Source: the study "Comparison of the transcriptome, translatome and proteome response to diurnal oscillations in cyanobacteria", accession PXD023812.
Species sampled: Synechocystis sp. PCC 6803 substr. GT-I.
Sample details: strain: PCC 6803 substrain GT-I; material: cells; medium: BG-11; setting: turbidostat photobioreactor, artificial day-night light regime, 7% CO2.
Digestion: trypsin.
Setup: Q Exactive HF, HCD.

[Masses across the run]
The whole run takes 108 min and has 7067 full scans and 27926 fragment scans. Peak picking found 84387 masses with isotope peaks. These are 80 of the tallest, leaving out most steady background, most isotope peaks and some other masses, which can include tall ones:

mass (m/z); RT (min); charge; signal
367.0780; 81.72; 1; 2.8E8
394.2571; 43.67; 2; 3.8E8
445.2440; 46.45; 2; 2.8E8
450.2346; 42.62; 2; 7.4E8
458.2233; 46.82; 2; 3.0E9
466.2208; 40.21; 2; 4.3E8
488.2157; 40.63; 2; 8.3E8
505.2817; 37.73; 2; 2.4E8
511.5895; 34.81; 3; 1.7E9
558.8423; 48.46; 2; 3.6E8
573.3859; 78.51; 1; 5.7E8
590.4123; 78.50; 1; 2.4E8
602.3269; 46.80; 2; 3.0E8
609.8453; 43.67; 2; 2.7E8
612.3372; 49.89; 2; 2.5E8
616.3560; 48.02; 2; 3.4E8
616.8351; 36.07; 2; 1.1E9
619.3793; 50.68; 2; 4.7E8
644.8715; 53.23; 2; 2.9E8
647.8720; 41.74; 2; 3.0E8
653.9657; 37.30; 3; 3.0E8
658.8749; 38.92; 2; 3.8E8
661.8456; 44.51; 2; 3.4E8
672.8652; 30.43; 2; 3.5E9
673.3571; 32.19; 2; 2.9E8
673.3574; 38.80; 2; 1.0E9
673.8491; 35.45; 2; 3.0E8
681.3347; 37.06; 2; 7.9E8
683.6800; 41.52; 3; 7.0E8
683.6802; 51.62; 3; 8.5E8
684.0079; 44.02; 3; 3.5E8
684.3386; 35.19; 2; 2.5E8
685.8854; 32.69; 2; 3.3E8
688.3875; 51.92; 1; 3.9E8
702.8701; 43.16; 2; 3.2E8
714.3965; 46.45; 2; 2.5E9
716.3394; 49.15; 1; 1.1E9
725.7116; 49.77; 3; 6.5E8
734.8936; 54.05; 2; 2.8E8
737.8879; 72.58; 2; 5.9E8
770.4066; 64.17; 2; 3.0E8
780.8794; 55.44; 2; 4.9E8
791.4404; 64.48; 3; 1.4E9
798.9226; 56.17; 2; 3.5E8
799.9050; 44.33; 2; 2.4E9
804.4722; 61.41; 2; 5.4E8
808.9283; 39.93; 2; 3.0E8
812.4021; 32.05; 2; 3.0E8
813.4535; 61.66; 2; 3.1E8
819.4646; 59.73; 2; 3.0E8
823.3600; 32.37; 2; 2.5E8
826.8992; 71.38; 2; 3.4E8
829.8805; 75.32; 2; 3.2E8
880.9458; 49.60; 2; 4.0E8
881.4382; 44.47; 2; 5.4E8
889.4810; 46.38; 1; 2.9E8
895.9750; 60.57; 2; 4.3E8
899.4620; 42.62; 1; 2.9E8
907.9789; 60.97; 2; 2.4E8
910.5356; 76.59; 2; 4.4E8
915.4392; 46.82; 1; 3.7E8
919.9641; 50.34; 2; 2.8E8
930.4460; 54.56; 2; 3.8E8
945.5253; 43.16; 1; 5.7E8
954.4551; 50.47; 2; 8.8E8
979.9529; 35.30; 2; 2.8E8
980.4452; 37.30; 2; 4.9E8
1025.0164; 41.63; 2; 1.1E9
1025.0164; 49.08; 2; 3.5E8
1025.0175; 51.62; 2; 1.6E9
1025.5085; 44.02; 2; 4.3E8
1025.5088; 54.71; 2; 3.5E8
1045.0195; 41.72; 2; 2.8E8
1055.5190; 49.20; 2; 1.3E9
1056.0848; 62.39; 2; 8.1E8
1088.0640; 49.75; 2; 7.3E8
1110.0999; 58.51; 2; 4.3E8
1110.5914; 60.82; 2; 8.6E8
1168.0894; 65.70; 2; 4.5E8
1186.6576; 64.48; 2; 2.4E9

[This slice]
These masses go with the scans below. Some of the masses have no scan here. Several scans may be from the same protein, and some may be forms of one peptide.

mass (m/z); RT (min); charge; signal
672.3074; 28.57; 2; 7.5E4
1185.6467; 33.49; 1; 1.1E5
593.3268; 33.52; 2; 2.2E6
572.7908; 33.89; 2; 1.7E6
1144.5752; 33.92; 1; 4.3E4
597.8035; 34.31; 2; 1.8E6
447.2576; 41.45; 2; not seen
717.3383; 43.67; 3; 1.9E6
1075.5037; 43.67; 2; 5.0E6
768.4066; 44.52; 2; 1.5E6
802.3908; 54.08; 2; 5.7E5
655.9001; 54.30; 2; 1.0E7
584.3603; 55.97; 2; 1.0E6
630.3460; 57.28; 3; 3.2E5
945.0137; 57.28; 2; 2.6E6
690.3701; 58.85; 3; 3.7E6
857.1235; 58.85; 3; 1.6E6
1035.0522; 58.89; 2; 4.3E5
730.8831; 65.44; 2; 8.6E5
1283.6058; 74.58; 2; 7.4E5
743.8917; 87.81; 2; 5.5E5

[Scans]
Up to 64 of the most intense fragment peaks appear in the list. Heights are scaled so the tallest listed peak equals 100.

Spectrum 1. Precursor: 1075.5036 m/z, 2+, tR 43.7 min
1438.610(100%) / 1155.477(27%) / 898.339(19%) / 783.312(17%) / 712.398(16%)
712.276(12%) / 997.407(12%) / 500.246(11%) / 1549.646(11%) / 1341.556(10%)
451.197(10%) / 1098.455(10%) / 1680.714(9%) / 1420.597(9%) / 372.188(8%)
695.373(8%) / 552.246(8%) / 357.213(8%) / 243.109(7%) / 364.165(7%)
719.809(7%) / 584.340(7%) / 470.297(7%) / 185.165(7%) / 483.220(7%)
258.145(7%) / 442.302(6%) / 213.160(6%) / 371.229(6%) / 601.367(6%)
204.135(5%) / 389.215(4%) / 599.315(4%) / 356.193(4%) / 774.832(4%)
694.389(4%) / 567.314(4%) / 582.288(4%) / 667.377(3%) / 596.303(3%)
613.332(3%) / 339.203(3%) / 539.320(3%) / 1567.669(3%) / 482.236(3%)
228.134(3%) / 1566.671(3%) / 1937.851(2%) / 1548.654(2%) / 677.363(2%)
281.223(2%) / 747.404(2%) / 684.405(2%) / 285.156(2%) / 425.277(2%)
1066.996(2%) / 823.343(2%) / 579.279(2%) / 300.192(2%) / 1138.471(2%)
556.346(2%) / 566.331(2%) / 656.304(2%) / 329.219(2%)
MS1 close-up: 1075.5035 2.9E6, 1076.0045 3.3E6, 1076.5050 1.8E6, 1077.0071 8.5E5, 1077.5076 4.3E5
Peak annotations: 204.135 -> y2, 364.165 -> y3, 451.197 -> y4, 552.246 -> y5, 712.276 -> y6, 783.312 -> y7, 898.339 -> y8, 997.407 -> y9, 1098.455 -> y10, 1155.477 -> y11, 1341.556 -> y12, 1438.610 -> y13, 719.809 -> y13++, 1566.671 -> y14, 1680.714 -> y15, 1937.851 -> y18, 213.160 -> b2, 300.192 -> b3, 357.213 -> b4, 470.297 -> b5, 584.340 -> b6, 712.398 -> b7, 1420.597 -> y13-H2O, 1548.654 -> y14-H2O, 1549.646 -> y14-NH3, 774.832 -> y14-H2O++, 339.203 -> b4-H2O, 566.331 -> b6-H2O, 567.314 -> b6-NH3, 694.389 -> b7-H2O, 695.373 -> b7-NH3, 185.165 -> a2, 329.219 -> a4, 442.302 -> a5, 556.346 -> a6, 684.405 -> a7, 1066.996 -> precursor-NH3++, 228.134 -> internal LN, 243.109 -> internal NQ, 258.145 -> internal SGL, 285.156 -> internal GLN, 356.193 -> internal LNQ, 372.188 -> internal SGLN, 656.304 -> internal PWGTVD, 1567.669 -> y14 isotope
Top hit: IVSGLNQPWGTVDAC[Carbamidomethyl]TSC[Carbamidomethyl]GK
Confidence in the match: 99%
Not ruled out: none found
From: Hydrogenase subunit (hoxU, P74022)

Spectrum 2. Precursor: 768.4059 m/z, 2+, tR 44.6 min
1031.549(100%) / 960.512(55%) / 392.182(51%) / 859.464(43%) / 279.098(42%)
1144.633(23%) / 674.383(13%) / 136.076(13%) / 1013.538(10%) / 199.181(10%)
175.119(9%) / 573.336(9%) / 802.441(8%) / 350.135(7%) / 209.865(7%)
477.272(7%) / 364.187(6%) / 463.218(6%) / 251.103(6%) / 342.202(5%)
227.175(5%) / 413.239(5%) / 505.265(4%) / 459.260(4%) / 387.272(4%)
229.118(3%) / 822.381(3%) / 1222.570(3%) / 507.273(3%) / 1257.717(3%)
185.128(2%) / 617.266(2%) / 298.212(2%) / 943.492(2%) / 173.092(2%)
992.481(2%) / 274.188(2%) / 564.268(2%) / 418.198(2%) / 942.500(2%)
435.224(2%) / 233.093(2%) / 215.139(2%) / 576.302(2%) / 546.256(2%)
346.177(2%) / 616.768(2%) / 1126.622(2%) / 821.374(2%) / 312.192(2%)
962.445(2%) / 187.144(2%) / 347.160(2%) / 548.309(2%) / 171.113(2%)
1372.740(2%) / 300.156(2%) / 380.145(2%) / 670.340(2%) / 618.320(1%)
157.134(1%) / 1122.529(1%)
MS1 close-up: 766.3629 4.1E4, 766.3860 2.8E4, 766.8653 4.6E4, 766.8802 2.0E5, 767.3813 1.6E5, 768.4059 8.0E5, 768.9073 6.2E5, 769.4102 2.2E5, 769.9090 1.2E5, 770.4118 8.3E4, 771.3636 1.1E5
Peak annotations: 175.119 -> y1, 274.188 -> y2, 387.272 -> y3, 573.336 -> y5, 674.383 -> y6, 802.441 -> y7, 859.464 -> y8, 960.512 -> y9, 1031.549 -> y10, 1144.633 -> y11, 1257.717 -> y12, 1372.740 -> y13, 279.098 -> b2, 392.182 -> b3, 505.265 -> b4, 576.302 -> b5, 942.500 -> y9-H2O, 943.492 -> y9-NH3, 1013.538 -> y10-H2O, 507.273 -> y10-H2O++, 1126.622 -> y11-H2O, 251.103 -> a2, 364.187 -> a3, 477.272 -> a4, 548.309 -> a5, 157.134 -> internal IA-CO, 173.092 -> internal AT, 185.128 -> internal IA, 199.181 -> internal LI-CO, 227.175 -> internal LI, 229.118 -> internal DL, 298.212 -> internal LIA, 300.156 -> internal GEL, 342.202 -> internal DLI, 413.239 -> internal DLIA, 136.076 -> immonium Y
Top hit: YDLIATGQTGELVR
Confidence in the match: 99%
Not ruled out: none found
From: Uncharacterized protein sll0036 (sll0036, Q55452)

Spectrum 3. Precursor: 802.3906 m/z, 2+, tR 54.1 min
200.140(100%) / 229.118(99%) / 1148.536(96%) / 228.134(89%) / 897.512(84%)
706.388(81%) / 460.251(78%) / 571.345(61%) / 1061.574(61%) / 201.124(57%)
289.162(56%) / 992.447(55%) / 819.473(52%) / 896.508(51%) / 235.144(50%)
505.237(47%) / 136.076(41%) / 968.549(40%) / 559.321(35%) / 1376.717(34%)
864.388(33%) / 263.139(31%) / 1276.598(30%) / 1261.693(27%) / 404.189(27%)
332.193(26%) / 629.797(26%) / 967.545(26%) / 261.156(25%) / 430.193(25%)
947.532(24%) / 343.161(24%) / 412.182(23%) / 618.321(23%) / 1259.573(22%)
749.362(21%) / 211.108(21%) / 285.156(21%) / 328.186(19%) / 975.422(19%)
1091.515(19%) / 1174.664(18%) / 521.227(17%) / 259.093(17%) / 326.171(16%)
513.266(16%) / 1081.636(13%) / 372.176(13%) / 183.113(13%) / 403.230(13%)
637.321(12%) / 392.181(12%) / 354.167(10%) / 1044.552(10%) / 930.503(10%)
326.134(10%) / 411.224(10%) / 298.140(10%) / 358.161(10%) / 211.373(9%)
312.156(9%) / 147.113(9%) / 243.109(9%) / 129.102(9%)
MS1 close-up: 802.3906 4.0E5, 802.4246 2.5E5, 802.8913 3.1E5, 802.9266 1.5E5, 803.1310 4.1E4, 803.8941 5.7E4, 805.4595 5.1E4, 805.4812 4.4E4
Peak annotations: 289.162 -> y3, 404.189 -> y4, 505.237 -> y5, 618.321 -> y6, 749.362 -> y7, 864.388 -> y8, 992.447 -> y9, 1091.515 -> y10, 1148.536 -> y11, 1276.598 -> y12, 229.118 -> b2, 328.186 -> b3, 513.266 -> b5, 975.422 -> y9-NH3, 1259.573 -> y12-NH3, 629.797 -> y12-H2O++, 211.108 -> b2-H2O, 201.124 -> a2, 285.156 -> internal VQG, 343.161 -> internal VQD
Top hit: DLVQGVQDMITN[Deamidated]GGR
Confidence in the match: 99%
Not ruled out: none found
From: Ferredoxin--nitrite reductase (nirA, Q55366)

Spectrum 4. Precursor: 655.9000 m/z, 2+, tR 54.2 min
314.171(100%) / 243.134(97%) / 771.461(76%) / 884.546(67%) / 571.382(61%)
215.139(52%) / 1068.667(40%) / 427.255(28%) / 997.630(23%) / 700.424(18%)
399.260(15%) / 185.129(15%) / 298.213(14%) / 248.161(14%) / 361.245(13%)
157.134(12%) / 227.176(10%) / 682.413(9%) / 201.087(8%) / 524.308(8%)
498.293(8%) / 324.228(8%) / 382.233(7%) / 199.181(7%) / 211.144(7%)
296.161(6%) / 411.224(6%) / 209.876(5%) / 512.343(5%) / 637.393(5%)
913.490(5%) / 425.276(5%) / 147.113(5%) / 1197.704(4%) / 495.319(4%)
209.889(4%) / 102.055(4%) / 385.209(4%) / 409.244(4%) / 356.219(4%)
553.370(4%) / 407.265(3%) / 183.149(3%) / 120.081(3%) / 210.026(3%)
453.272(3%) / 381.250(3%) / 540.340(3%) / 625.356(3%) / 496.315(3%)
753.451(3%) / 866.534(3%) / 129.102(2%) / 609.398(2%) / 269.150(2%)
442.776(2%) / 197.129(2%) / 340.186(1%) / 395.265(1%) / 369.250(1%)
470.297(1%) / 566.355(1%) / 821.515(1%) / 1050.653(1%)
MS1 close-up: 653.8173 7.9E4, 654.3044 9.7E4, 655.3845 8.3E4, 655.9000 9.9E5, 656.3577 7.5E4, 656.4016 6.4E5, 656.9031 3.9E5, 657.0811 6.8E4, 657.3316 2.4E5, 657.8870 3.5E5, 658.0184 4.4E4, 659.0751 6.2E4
Peak annotations: 147.113 -> y1, 248.161 -> y2, 361.245 -> y3, 571.382 -> y5, 700.424 -> y6, 771.461 -> y7, 884.546 -> y8, 442.776 -> y8++, 997.630 -> y9, 1068.667 -> y10, 1197.704 -> y11, 243.134 -> b2, 314.171 -> b3, 427.255 -> b4, 540.340 -> b5, 129.102 -> y1-H2O, 553.370 -> y5-H2O, 682.413 -> y6-H2O, 753.451 -> y7-H2O, 866.534 -> y8-H2O, 1050.653 -> y10-H2O, 296.161 -> b3-H2O, 409.244 -> b4-H2O, 215.139 -> a2, 399.260 -> a4, 512.343 -> a5, 157.134 -> internal AL-CO, 183.149 -> internal PL-CO, 185.129 -> internal AL, 199.181 -> internal LL-CO, 201.087 -> internal EA, 211.144 -> internal PL, 227.176 -> internal LL, 298.213 -> internal ALL, 324.228 -> internal PLL, 340.186 -> internal EPL, 369.250 -> internal ALLA, 411.224 -> internal LAEP, 425.276 -> internal PLLT, 453.272 -> internal EPLL, 102.055 -> immonium E
Top hit: LEALLAEPLLTK
Confidence in the match: 99%
Not ruled out: none found
From: Ferredoxin--nitrite reductase (nirA, Q55366)

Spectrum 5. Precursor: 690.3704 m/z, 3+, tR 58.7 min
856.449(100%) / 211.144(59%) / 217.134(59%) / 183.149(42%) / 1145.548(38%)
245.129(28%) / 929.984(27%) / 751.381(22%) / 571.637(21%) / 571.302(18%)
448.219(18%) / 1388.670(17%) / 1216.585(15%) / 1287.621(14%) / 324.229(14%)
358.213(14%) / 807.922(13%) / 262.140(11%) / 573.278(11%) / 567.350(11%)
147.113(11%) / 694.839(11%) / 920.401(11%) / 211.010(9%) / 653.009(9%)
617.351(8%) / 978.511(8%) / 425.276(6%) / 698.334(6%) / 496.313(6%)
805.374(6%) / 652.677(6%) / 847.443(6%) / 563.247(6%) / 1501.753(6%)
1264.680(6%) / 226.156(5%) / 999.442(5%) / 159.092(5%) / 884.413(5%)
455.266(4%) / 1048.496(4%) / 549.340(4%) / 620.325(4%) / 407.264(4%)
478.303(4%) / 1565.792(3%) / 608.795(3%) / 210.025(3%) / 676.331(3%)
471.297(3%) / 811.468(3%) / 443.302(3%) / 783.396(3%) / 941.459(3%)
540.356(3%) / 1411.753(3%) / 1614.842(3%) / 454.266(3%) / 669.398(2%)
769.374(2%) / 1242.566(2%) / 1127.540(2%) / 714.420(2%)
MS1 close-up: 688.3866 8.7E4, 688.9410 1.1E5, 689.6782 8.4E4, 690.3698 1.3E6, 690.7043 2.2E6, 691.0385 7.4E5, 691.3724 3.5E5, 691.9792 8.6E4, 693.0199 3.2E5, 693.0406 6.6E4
Peak annotations: 147.113 -> y1, 262.140 -> y2, 448.219 -> y3, 563.247 -> y4, 676.331 -> y5, 805.374 -> y6, 920.401 -> y7, 1048.496 -> y8, 1145.548 -> y9, 573.278 -> y9++, 1216.585 -> y10, 608.795 -> y10++, 1287.621 -> y11, 1388.670 -> y12, 694.839 -> y12++, 1501.753 -> y13, 751.381 -> y13++, 1614.842 -> y14, 807.922 -> y14++, 856.449 -> y15++, 571.302 -> y15+++, 929.984 -> y16++, 620.325 -> y16+++, 978.511 -> y17++, 652.677 -> y17+++, 211.144 -> b2, 358.213 -> b3, 455.266 -> b4, 1127.540 -> y9-H2O, 847.443 -> y15-H2O++, 183.149 -> a2, 217.134 -> internal PF-CO, 226.156 -> internal PK, 245.129 -> internal PF, 324.229 -> internal PLL, 425.276 -> internal PLLT, 471.297 -> internal FPLL, 496.313 -> internal PLLTA, 567.350 -> internal PLLTAA, 669.398 -> internal PFPLLT, 698.334 -> internal PKDELD, 159.092 -> immonium W, 571.637 -> y15+++ isotope, 653.009 -> y17+++ isotope
Top hit: LPFPLLTAAPKDELDWDK
Confidence in the match: 99%
Not ruled out: none found
From: Ferredoxin--nitrite reductase (nirA, Q55366)

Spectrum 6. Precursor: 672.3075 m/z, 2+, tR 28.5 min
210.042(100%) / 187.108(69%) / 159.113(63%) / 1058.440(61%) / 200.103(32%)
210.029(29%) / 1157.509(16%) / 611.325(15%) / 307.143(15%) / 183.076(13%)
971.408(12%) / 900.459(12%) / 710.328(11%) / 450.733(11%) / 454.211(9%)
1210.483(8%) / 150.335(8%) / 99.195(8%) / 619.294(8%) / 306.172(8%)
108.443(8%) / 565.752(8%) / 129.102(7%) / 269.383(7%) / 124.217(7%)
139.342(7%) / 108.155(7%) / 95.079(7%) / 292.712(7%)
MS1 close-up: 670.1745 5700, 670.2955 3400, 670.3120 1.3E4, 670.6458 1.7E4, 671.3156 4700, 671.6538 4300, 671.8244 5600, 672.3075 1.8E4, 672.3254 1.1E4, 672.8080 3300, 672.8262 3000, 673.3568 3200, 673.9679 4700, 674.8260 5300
Peak annotations: 307.143 -> y2, 454.211 -> y3, 710.328 -> y6, 971.408 -> y8, 1058.440 -> y9, 1157.509 -> y10, 187.108 -> b2, 129.102 -> y1-H2O, 159.113 -> a2, 200.103 -> internal AQ
Top hit: SVVSC[Carbamidomethyl]TGAQFC[Carbamidomethyl]K
Confidence in the match: 99%
Not ruled out: none found
From: Ferredoxin--nitrite reductase (nirA, Q55366)

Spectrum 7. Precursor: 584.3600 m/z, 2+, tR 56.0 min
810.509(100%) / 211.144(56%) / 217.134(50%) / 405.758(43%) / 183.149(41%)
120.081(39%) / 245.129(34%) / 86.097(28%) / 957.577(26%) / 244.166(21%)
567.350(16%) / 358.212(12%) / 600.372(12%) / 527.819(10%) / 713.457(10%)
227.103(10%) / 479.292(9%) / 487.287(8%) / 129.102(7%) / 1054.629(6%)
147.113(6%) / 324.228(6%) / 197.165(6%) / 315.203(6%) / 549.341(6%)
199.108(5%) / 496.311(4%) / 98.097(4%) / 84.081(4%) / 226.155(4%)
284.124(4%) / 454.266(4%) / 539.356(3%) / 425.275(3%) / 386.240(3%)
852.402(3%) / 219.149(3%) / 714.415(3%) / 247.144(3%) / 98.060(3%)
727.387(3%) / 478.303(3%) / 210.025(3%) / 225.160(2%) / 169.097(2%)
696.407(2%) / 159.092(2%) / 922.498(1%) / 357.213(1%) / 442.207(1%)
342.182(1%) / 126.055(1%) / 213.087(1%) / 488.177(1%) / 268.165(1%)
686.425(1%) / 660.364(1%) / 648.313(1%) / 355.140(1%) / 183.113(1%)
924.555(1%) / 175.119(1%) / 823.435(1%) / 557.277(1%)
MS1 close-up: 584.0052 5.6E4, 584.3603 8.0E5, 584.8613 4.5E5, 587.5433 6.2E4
Compared with scan 5, the neutral mass is about 901.38 Da lighter. The peaks in common include that scan's b2, b3 and y1. Shifted by that mass: that scan's y9 to 244.166 (y2 here), y10 to 315.203 (y3 here), y11 to 386.240 (y4 here), y12 to 487.287 (y5 here), y13 to 600.372 (y6 here).
Peak annotations: 147.113 -> y1, 244.166 -> y2, 315.203 -> y3, 386.240 -> y4, 487.287 -> y5, 600.372 -> y6, 713.457 -> y7, 810.509 -> y8, 405.758 -> y8++, 957.577 -> y9, 479.292 -> y9++, 1054.629 -> y10, 527.819 -> y10++, 211.144 -> b2, 358.212 -> b3, 924.555 -> b9, 129.102 -> y1-H2O, 226.155 -> y2-H2O, 183.149 -> a2, 169.097 -> internal AP, 217.134 -> internal PF-CO, 245.129 -> internal PF, 324.228 -> internal PLL, 342.182 -> internal PFP, 357.213 -> internal LTAA, 425.275 -> internal PLLT, 496.311 -> internal PLLTA, 567.350 -> internal PLLTAA, 84.081 -> immonium K-NH3, 86.097 -> immonium L/I, 120.081 -> immonium F
Top hit: LPFPLLTAAPK
Confidence in the match: 99%
Not ruled out: none found
From: Ferredoxin--nitrite reductase (nirA, Q55366)

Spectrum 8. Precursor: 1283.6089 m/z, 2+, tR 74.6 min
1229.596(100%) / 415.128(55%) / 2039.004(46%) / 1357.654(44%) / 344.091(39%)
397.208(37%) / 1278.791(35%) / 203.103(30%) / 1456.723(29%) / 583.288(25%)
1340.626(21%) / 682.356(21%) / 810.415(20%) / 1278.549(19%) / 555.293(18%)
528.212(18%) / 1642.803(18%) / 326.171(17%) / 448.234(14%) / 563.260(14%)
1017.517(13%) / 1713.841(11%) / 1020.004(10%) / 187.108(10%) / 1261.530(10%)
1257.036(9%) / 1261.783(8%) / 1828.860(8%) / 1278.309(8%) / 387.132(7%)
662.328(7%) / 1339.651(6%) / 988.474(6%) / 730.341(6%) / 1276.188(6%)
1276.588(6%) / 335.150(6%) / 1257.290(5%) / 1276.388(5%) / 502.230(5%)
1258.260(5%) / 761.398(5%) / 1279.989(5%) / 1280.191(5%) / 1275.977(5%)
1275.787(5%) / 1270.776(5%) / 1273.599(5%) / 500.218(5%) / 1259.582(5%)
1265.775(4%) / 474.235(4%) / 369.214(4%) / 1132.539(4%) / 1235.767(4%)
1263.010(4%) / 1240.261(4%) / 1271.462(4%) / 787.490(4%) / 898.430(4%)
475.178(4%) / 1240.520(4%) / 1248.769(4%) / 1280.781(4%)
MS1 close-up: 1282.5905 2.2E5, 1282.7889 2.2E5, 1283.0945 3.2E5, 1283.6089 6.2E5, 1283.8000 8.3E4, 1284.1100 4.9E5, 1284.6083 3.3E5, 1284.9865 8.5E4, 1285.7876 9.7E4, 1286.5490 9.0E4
Peak annotations: 335.150 -> y2, 448.234 -> y3, 563.260 -> y4, 662.328 -> y5, 761.398 -> y6, 1017.517 -> y8, 1132.539 -> y9, 1229.596 -> y10, 1357.654 -> y11, 1456.723 -> y12, 1642.803 -> y13, 1713.841 -> y14, 1828.860 -> y15, 2039.004 -> y17, 1020.004 -> y17++, 344.091 -> b3, 415.128 -> b4, 528.212 -> b5, 1339.651 -> y11-H2O, 1340.626 -> y11-NH3, 387.132 -> a4, 500.218 -> a5, 326.171 -> internal PLD, 397.208 -> internal PLDA, 583.288 -> internal PLDAW, 682.356 -> internal PLDAWV
Top hit: C[Pyro-carbamidomethyl]EAAIPLDAWVQPDQQVVDLC[Carbamidomethyl]R
Confidence in the match: 70%
Not ruled out: none found
From: Ferredoxin--nitrite reductase (nirA, Q55366), if the peptide is right

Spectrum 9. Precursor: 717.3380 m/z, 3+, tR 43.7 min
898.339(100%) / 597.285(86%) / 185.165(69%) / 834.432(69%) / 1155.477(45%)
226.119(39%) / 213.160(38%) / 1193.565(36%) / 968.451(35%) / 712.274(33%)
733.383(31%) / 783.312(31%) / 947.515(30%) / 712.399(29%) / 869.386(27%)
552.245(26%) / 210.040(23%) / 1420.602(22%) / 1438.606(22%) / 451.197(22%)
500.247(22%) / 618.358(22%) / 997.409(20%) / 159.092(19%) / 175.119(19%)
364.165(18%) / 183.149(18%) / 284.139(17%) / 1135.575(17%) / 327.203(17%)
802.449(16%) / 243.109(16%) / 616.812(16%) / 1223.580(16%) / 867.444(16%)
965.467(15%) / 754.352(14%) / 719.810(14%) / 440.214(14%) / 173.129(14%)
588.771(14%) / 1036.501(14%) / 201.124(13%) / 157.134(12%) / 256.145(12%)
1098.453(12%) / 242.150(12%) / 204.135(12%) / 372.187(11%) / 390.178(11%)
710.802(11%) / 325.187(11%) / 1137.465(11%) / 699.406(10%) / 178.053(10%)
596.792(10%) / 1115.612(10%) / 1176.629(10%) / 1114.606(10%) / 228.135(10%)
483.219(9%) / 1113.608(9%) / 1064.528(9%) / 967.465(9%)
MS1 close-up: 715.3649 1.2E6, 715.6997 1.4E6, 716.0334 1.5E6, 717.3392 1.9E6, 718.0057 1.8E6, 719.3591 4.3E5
Same neutral mass as scan 1, in a different charge state and at about the same time. The peaks in common include scan 1's y6, y7, y8, y9, y10, y11, y13 and y13++.
Peak annotations: 204.135 -> y2, 364.165 -> y3, 451.197 -> y4, 552.245 -> y5, 712.274 -> y6, 783.312 -> y7, 898.339 -> y8, 997.409 -> y9, 1098.453 -> y10, 1155.477 -> y11, 1438.606 -> y13, 719.810 -> y13++, 213.160 -> b2, 712.399 -> b7, 1137.465 -> y11-H2O, 1420.602 -> y13-H2O, 710.802 -> y13-H2O++, 185.165 -> a2, 173.129 -> internal TV-CO, 201.124 -> internal TV, 226.119 -> internal QP, 228.135 -> internal LN, 243.109 -> internal NQ, 256.145 -> internal PW-CO, 284.139 -> internal PW, 372.187 -> internal SGLN, 159.092 -> immonium W
Top hit: IVSGLNQPWGTVDAC[Carbamidomethyl]TSC[Carbamidomethyl]GK
Confidence in the match: 99%
Not ruled out: none found
From: Hydrogenase subunit (hoxU, P74022)

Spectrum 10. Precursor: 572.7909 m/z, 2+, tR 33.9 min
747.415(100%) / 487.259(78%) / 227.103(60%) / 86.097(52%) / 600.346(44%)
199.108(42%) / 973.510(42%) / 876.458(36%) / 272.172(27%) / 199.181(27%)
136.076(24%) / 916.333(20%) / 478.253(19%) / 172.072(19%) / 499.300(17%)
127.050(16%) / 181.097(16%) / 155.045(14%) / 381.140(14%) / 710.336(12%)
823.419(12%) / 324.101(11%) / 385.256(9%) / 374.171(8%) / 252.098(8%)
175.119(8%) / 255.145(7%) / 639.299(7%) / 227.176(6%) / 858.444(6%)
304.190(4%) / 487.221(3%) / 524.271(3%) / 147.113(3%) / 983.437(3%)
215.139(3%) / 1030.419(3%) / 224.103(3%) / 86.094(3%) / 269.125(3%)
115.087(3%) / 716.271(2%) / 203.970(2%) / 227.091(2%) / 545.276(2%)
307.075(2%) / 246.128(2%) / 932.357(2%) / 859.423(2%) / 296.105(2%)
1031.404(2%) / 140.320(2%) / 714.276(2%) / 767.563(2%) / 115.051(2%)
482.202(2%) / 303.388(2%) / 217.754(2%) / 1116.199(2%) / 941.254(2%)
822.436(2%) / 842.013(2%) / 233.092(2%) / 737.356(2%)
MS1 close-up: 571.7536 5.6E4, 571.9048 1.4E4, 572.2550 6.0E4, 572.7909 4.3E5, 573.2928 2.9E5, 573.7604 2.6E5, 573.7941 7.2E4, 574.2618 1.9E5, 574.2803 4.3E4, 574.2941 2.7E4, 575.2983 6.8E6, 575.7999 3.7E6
Peak annotations: 175.119 -> y1, 272.172 -> y2, 385.256 -> y3, 499.300 -> y4, 600.346 -> y5, 747.415 -> y6, 876.458 -> y7, 973.510 -> y8, 487.259 -> y8++, 172.072 -> b2, 269.125 -> b3, 255.145 -> y2-NH3, 858.444 -> y7-H2O, 859.423 -> y7-NH3, 478.253 -> y8-H2O++, 155.045 -> b2-NH3, 252.098 -> b3-NH3, 381.140 -> b4-NH3, 199.108 -> internal PE-CO, 227.103 -> internal PE, 374.171 -> internal PEF, 86.097 -> immonium L/I
Top hit: GNPEFTNLPR
Confidence in the match: 99%
Not ruled out: none found
From: Ferredoxin--nitrite reductase (nirA, Q55366)

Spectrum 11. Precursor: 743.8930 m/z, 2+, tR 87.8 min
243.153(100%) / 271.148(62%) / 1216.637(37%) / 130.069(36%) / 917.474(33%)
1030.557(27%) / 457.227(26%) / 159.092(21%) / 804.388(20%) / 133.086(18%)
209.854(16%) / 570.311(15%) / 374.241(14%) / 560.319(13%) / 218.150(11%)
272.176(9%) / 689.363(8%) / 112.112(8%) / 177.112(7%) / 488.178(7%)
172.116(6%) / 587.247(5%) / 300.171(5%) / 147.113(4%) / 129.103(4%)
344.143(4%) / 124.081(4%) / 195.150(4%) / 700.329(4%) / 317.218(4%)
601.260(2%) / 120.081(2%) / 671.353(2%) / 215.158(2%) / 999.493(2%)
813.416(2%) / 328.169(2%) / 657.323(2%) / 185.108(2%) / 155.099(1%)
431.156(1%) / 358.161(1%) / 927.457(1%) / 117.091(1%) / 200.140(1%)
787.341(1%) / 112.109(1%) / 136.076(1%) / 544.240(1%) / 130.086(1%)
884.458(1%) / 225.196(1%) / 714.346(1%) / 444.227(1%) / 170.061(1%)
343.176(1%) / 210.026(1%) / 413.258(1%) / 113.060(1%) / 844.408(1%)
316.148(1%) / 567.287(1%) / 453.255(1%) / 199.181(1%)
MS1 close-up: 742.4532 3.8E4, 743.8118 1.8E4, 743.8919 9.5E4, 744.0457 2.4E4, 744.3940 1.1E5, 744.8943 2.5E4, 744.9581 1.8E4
Peak annotations: 147.113 -> y1, 218.150 -> y2, 317.218 -> y3, 374.241 -> y4, 560.319 -> y5, 689.363 -> y6, 804.388 -> y7, 917.474 -> y8, 1030.557 -> y9, 1216.637 -> y10, 271.148 -> b2, 457.227 -> b3, 570.311 -> b4, 927.457 -> b7, 129.103 -> y1-H2O, 130.086 -> y1-NH3, 200.140 -> y2-H2O, 671.353 -> y6-H2O, 112.112 -> a1, 243.153 -> a2, 272.176 -> internal WL-CO, 300.171 -> internal WL, 343.176 -> internal WGV, 358.161 -> internal IDE, 413.258 -> internal WLI, 431.156 -> internal DEW, 488.178 -> internal DEWG, 544.240 -> internal IDEW, 159.092 -> immonium W
Top hit: [Delta:H(2)C(2)]-LMWLIDEWGVAK
Confidence in the match: 85%
Not ruled out: none found
From: Ferredoxin--nitrite reductase (nirA, Q55366)

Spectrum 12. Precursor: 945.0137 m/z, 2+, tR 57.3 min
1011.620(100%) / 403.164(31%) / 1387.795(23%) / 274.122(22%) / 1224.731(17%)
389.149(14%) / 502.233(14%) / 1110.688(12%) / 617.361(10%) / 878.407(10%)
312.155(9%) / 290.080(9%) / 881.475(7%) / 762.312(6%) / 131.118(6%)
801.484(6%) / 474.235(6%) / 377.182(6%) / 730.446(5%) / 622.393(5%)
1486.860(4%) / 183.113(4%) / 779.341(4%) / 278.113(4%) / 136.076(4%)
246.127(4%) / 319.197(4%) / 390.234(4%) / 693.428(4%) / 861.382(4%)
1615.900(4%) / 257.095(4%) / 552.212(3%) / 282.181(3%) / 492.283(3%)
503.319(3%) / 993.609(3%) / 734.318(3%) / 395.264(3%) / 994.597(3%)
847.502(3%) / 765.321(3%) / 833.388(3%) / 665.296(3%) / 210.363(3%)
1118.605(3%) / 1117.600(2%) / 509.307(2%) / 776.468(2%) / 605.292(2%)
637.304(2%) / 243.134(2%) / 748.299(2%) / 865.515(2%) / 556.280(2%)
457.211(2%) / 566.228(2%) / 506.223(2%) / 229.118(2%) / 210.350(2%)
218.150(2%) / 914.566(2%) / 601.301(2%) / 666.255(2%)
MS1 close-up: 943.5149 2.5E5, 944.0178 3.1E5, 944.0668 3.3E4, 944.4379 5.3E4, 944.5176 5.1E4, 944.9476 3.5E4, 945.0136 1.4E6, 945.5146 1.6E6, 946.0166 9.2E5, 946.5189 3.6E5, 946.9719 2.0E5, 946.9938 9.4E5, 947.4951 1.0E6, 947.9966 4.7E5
Peak annotations: 218.150 -> y2, 319.197 -> y3, 390.234 -> y4, 503.319 -> y5, 617.361 -> y6, 730.446 -> y7, 801.484 -> y8, 914.566 -> y9, 1011.620 -> y10, 1110.688 -> y11, 1224.731 -> y12, 1387.795 -> y13, 1486.860 -> y14, 1615.900 -> y15, 274.122 -> b2, 403.164 -> b3, 502.233 -> b4, 665.296 -> b5, 779.341 -> b6, 878.407 -> b7, 993.609 -> y10-H2O, 994.597 -> y10-NH3, 762.312 -> b6-NH3, 861.382 -> b7-NH3, 246.127 -> a2, 474.235 -> a4, 637.304 -> a5, 229.118 -> internal EV, 278.113 -> internal YN, 282.181 -> internal PLA, 290.080 -> internal C[Carbamidomethyl]E, 377.182 -> internal VYN, 389.149 -> internal C[Carbamidomethyl]EV, 395.264 -> internal PLAI, 506.223 -> internal EVYN, 509.307 -> internal PLAIN, 552.212 -> internal C[Carbamidomethyl]EVY, 622.393 -> internal PLAINL, 136.076 -> immonium Y
Top hit: LC[Carbamidomethyl]EVYNVPLAINLATAK
Confidence in the match: 99%
Not ruled out: none found
From: Uncharacterized protein sll0036 (sll0036, Q55452)

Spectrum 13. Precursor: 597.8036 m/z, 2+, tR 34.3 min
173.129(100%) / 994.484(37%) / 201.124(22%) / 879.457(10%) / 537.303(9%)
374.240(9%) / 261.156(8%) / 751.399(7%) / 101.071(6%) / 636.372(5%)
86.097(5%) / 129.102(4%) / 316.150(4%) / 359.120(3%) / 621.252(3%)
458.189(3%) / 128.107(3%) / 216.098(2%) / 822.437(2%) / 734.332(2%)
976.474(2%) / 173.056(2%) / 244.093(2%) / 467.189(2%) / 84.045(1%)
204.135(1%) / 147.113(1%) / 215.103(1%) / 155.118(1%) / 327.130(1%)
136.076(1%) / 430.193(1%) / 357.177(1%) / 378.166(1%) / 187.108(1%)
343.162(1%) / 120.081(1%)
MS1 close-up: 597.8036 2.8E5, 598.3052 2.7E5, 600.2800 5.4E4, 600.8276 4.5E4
Peak annotations: 147.113 -> y1, 204.135 -> y2, 261.156 -> y3, 374.240 -> y4, 537.303 -> y5, 636.372 -> y6, 751.399 -> y7, 822.437 -> y8, 879.457 -> y9, 994.484 -> y10, 201.124 -> b2, 316.150 -> b3, 129.102 -> y1-H2O, 187.108 -> y2-NH3, 976.474 -> y10-H2O, 173.129 -> a2, 173.056 -> internal DG, 215.103 -> internal VD, 244.093 -> internal DGA, 343.162 -> internal VDGA, 359.120 -> internal DGAD, 378.166 -> internal DVY, 86.097 -> immonium L/I, 136.076 -> immonium Y
Top hit: TVDGADVYLGGK
Confidence in the match: 99%
Not ruled out: none found
From: Ferredoxin--nitrite reductase (nirA, Q55366)

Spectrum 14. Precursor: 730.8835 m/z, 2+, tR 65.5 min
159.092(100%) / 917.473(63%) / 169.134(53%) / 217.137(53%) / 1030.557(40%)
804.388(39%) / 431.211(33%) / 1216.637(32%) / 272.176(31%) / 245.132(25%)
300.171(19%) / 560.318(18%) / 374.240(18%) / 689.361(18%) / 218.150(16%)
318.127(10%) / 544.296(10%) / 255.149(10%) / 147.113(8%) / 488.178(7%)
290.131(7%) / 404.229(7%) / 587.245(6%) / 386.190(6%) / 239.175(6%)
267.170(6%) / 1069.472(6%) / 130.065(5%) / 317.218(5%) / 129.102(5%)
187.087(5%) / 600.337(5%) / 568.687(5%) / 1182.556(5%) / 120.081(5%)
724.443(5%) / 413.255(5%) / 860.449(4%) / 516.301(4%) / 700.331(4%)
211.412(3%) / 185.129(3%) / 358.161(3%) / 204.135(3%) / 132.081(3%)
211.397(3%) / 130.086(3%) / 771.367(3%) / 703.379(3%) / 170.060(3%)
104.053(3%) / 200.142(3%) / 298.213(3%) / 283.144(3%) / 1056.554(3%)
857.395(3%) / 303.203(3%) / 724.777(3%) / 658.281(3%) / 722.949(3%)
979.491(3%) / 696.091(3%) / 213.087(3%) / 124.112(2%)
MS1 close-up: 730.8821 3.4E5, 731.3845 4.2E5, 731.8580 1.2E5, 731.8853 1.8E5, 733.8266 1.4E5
Compared with scan 11, the neutral mass is about 26.02 Da lighter. Recurring here: that scan's y3, y4, y5, y6, y7, y8, y9 and y10. Moved by the same mass: scan 11's b2 to 245.132, b3 to 431.211, b4 to 544.296.
Peak annotations: 147.113 -> y1, 218.150 -> y2, 317.218 -> y3, 374.240 -> y4, 560.318 -> y5, 689.361 -> y6, 804.388 -> y7, 917.473 -> y8, 1030.557 -> y9, 1216.637 -> y10, 245.132 -> b2, 431.211 -> b3, 544.296 -> b4, 129.102 -> y1-H2O, 130.086 -> y1-NH3, 217.137 -> a2, 516.301 -> a4, 272.176 -> internal WL-CO, 290.131 -> internal MW-CO, 300.171 -> internal WL, 318.127 -> internal MW, 358.161 -> internal IDE, 413.255 -> internal WLI, 488.178 -> internal DEWG, 104.053 -> immonium M, 159.092 -> immonium W
Top hit: LMWLIDEWGVAK
Confidence in the match: 99%
Not ruled out: none found
From: Ferredoxin--nitrite reductase (nirA, Q55366)

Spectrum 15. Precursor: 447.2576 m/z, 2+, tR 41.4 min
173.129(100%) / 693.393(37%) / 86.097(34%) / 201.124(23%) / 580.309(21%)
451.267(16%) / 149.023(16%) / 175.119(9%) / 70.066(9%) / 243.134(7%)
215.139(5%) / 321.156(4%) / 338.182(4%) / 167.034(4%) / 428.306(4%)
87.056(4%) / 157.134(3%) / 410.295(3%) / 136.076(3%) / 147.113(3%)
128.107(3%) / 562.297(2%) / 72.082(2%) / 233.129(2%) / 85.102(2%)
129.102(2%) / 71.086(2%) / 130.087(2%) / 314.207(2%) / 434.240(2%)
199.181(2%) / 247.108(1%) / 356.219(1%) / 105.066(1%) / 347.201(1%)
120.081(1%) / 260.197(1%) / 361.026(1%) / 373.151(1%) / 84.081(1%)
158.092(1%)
Peak annotations: 175.119 -> y1, 338.182 -> y2, 451.267 -> y3, 580.309 -> y4, 693.393 -> y5, 347.201 -> y5++, 201.124 -> b2, 314.207 -> b3, 158.092 -> y1-NH3, 321.156 -> y2-NH3, 434.240 -> y3-NH3, 562.297 -> y4-H2O, 173.129 -> a2, 215.139 -> internal LE-CO, 243.134 -> internal LE, 356.219 -> internal ILE, 86.097 -> immonium L/I, 136.076 -> immonium Y
Top hit: SILEIYR
Confidence in the match: 99%
Not ruled out: none found
From: Ferredoxin--nitrite reductase (nirA, Q55366)

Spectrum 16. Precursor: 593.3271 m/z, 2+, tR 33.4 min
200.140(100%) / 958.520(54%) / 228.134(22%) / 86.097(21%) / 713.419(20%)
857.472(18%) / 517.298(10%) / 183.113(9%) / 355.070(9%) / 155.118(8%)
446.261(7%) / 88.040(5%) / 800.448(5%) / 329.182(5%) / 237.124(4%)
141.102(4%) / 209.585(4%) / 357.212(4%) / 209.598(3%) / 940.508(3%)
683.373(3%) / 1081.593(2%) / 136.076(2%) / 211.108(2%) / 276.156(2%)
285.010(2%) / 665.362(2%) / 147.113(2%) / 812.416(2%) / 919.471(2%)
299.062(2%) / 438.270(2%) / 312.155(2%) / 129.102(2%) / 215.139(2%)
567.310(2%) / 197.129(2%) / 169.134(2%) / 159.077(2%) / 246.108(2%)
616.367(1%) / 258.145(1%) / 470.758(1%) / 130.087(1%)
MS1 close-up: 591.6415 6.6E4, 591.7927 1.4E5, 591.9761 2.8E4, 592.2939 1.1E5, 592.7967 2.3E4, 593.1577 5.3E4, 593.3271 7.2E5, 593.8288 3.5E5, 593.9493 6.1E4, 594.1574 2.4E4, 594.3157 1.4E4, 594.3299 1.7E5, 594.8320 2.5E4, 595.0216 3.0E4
Peak annotations: 147.113 -> y1, 276.156 -> y2, 446.261 -> y4, 517.298 -> y5, 616.367 -> y6, 713.419 -> y7, 357.212 -> y7++, 800.448 -> y8, 857.472 -> y9, 958.520 -> y10, 228.134 -> b2, 329.182 -> b3, 129.102 -> y1-H2O, 130.087 -> y1-NH3, 258.145 -> y2-H2O, 940.508 -> y10-H2O, 470.758 -> y10-H2O++, 211.108 -> b2-NH3, 312.155 -> b3-NH3, 200.140 -> a2, 159.077 -> internal TG, 169.134 -> internal PV-CO, 197.129 -> internal PV, 215.139 -> internal IT, 246.108 -> internal TGS, 438.270 -> internal PVAGL, 567.310 -> internal PVAGLE, 86.097 -> immonium L/I
Top hit: NITGSPVAGLEK
Confidence in the match: 99%
Not ruled out: none found
From: Ferredoxin--nitrite reductase (nirA, Q55366)

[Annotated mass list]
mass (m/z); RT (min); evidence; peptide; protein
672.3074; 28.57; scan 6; SVVSC[Carbamidomethyl]TGAQFC[Carbamidomethyl]K; nirA
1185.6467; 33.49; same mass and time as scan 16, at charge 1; NITGSPVAGLEK; nirA
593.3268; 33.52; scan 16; NITGSPVAGLEK; nirA
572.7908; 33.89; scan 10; GNPEFTNLPR; nirA
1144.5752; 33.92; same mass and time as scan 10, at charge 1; GNPEFTNLPR; nirA
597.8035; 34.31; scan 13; TVDGADVYLGGK; nirA
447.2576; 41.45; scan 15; SILEIYR; nirA
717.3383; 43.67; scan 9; IVSGLNQPWGTVDAC[Carbamidomethyl]TSC[Carbamidomethyl]GK; hoxU
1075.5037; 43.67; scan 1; IVSGLNQPWGTVDAC[Carbamidomethyl]TSC[Carbamidomethyl]GK; hoxU
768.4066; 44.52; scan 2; YDLIATGQTGELVR; sll0036
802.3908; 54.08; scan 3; DLVQGVQDMITN[Deamidated]GGR; nirA
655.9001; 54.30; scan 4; LEALLAEPLLTK; nirA
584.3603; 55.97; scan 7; LPFPLLTAAPK; nirA
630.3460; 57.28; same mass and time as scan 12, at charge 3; LC[Carbamidomethyl]EVYNVPLAINLATAK; sll0036
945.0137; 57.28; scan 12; LC[Carbamidomethyl]EVYNVPLAINLATAK; sll0036
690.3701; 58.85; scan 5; LPFPLLTAAPKDELDWDK; nirA
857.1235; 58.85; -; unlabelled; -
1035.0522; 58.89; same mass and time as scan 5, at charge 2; LPFPLLTAAPKDELDWDK; nirA
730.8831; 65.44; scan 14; LMWLIDEWGVAK; nirA
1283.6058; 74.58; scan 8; C[Pyro-carbamidomethyl]EAAIPLDAWVQPDQQVVDLC[Carbamidomethyl]R (uncertain); nirA, if the peptide is right
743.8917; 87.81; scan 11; [Delta:H(2)C(2)]-LMWLIDEWGVAK; nirA

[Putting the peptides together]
- Scans 2 and 12: 2 peptides of Uncharacterized protein sll0036 (sll0036, Q55452). These scans cover residues 31-44 and 99-115 of its 433 residues.
- Scans 3, 4, 5, 6, 7, 10, 11, 13, 14, 15 and 16: 10 peptides of Ferredoxin--nitrite reductase (nirA, Q55366). These scans cover residues 130-141, 149-173, 242-248, 261-272, 281-298, 362-373, 384-395 and 454-465 of its 502 residues. Scan 8 may belong here too.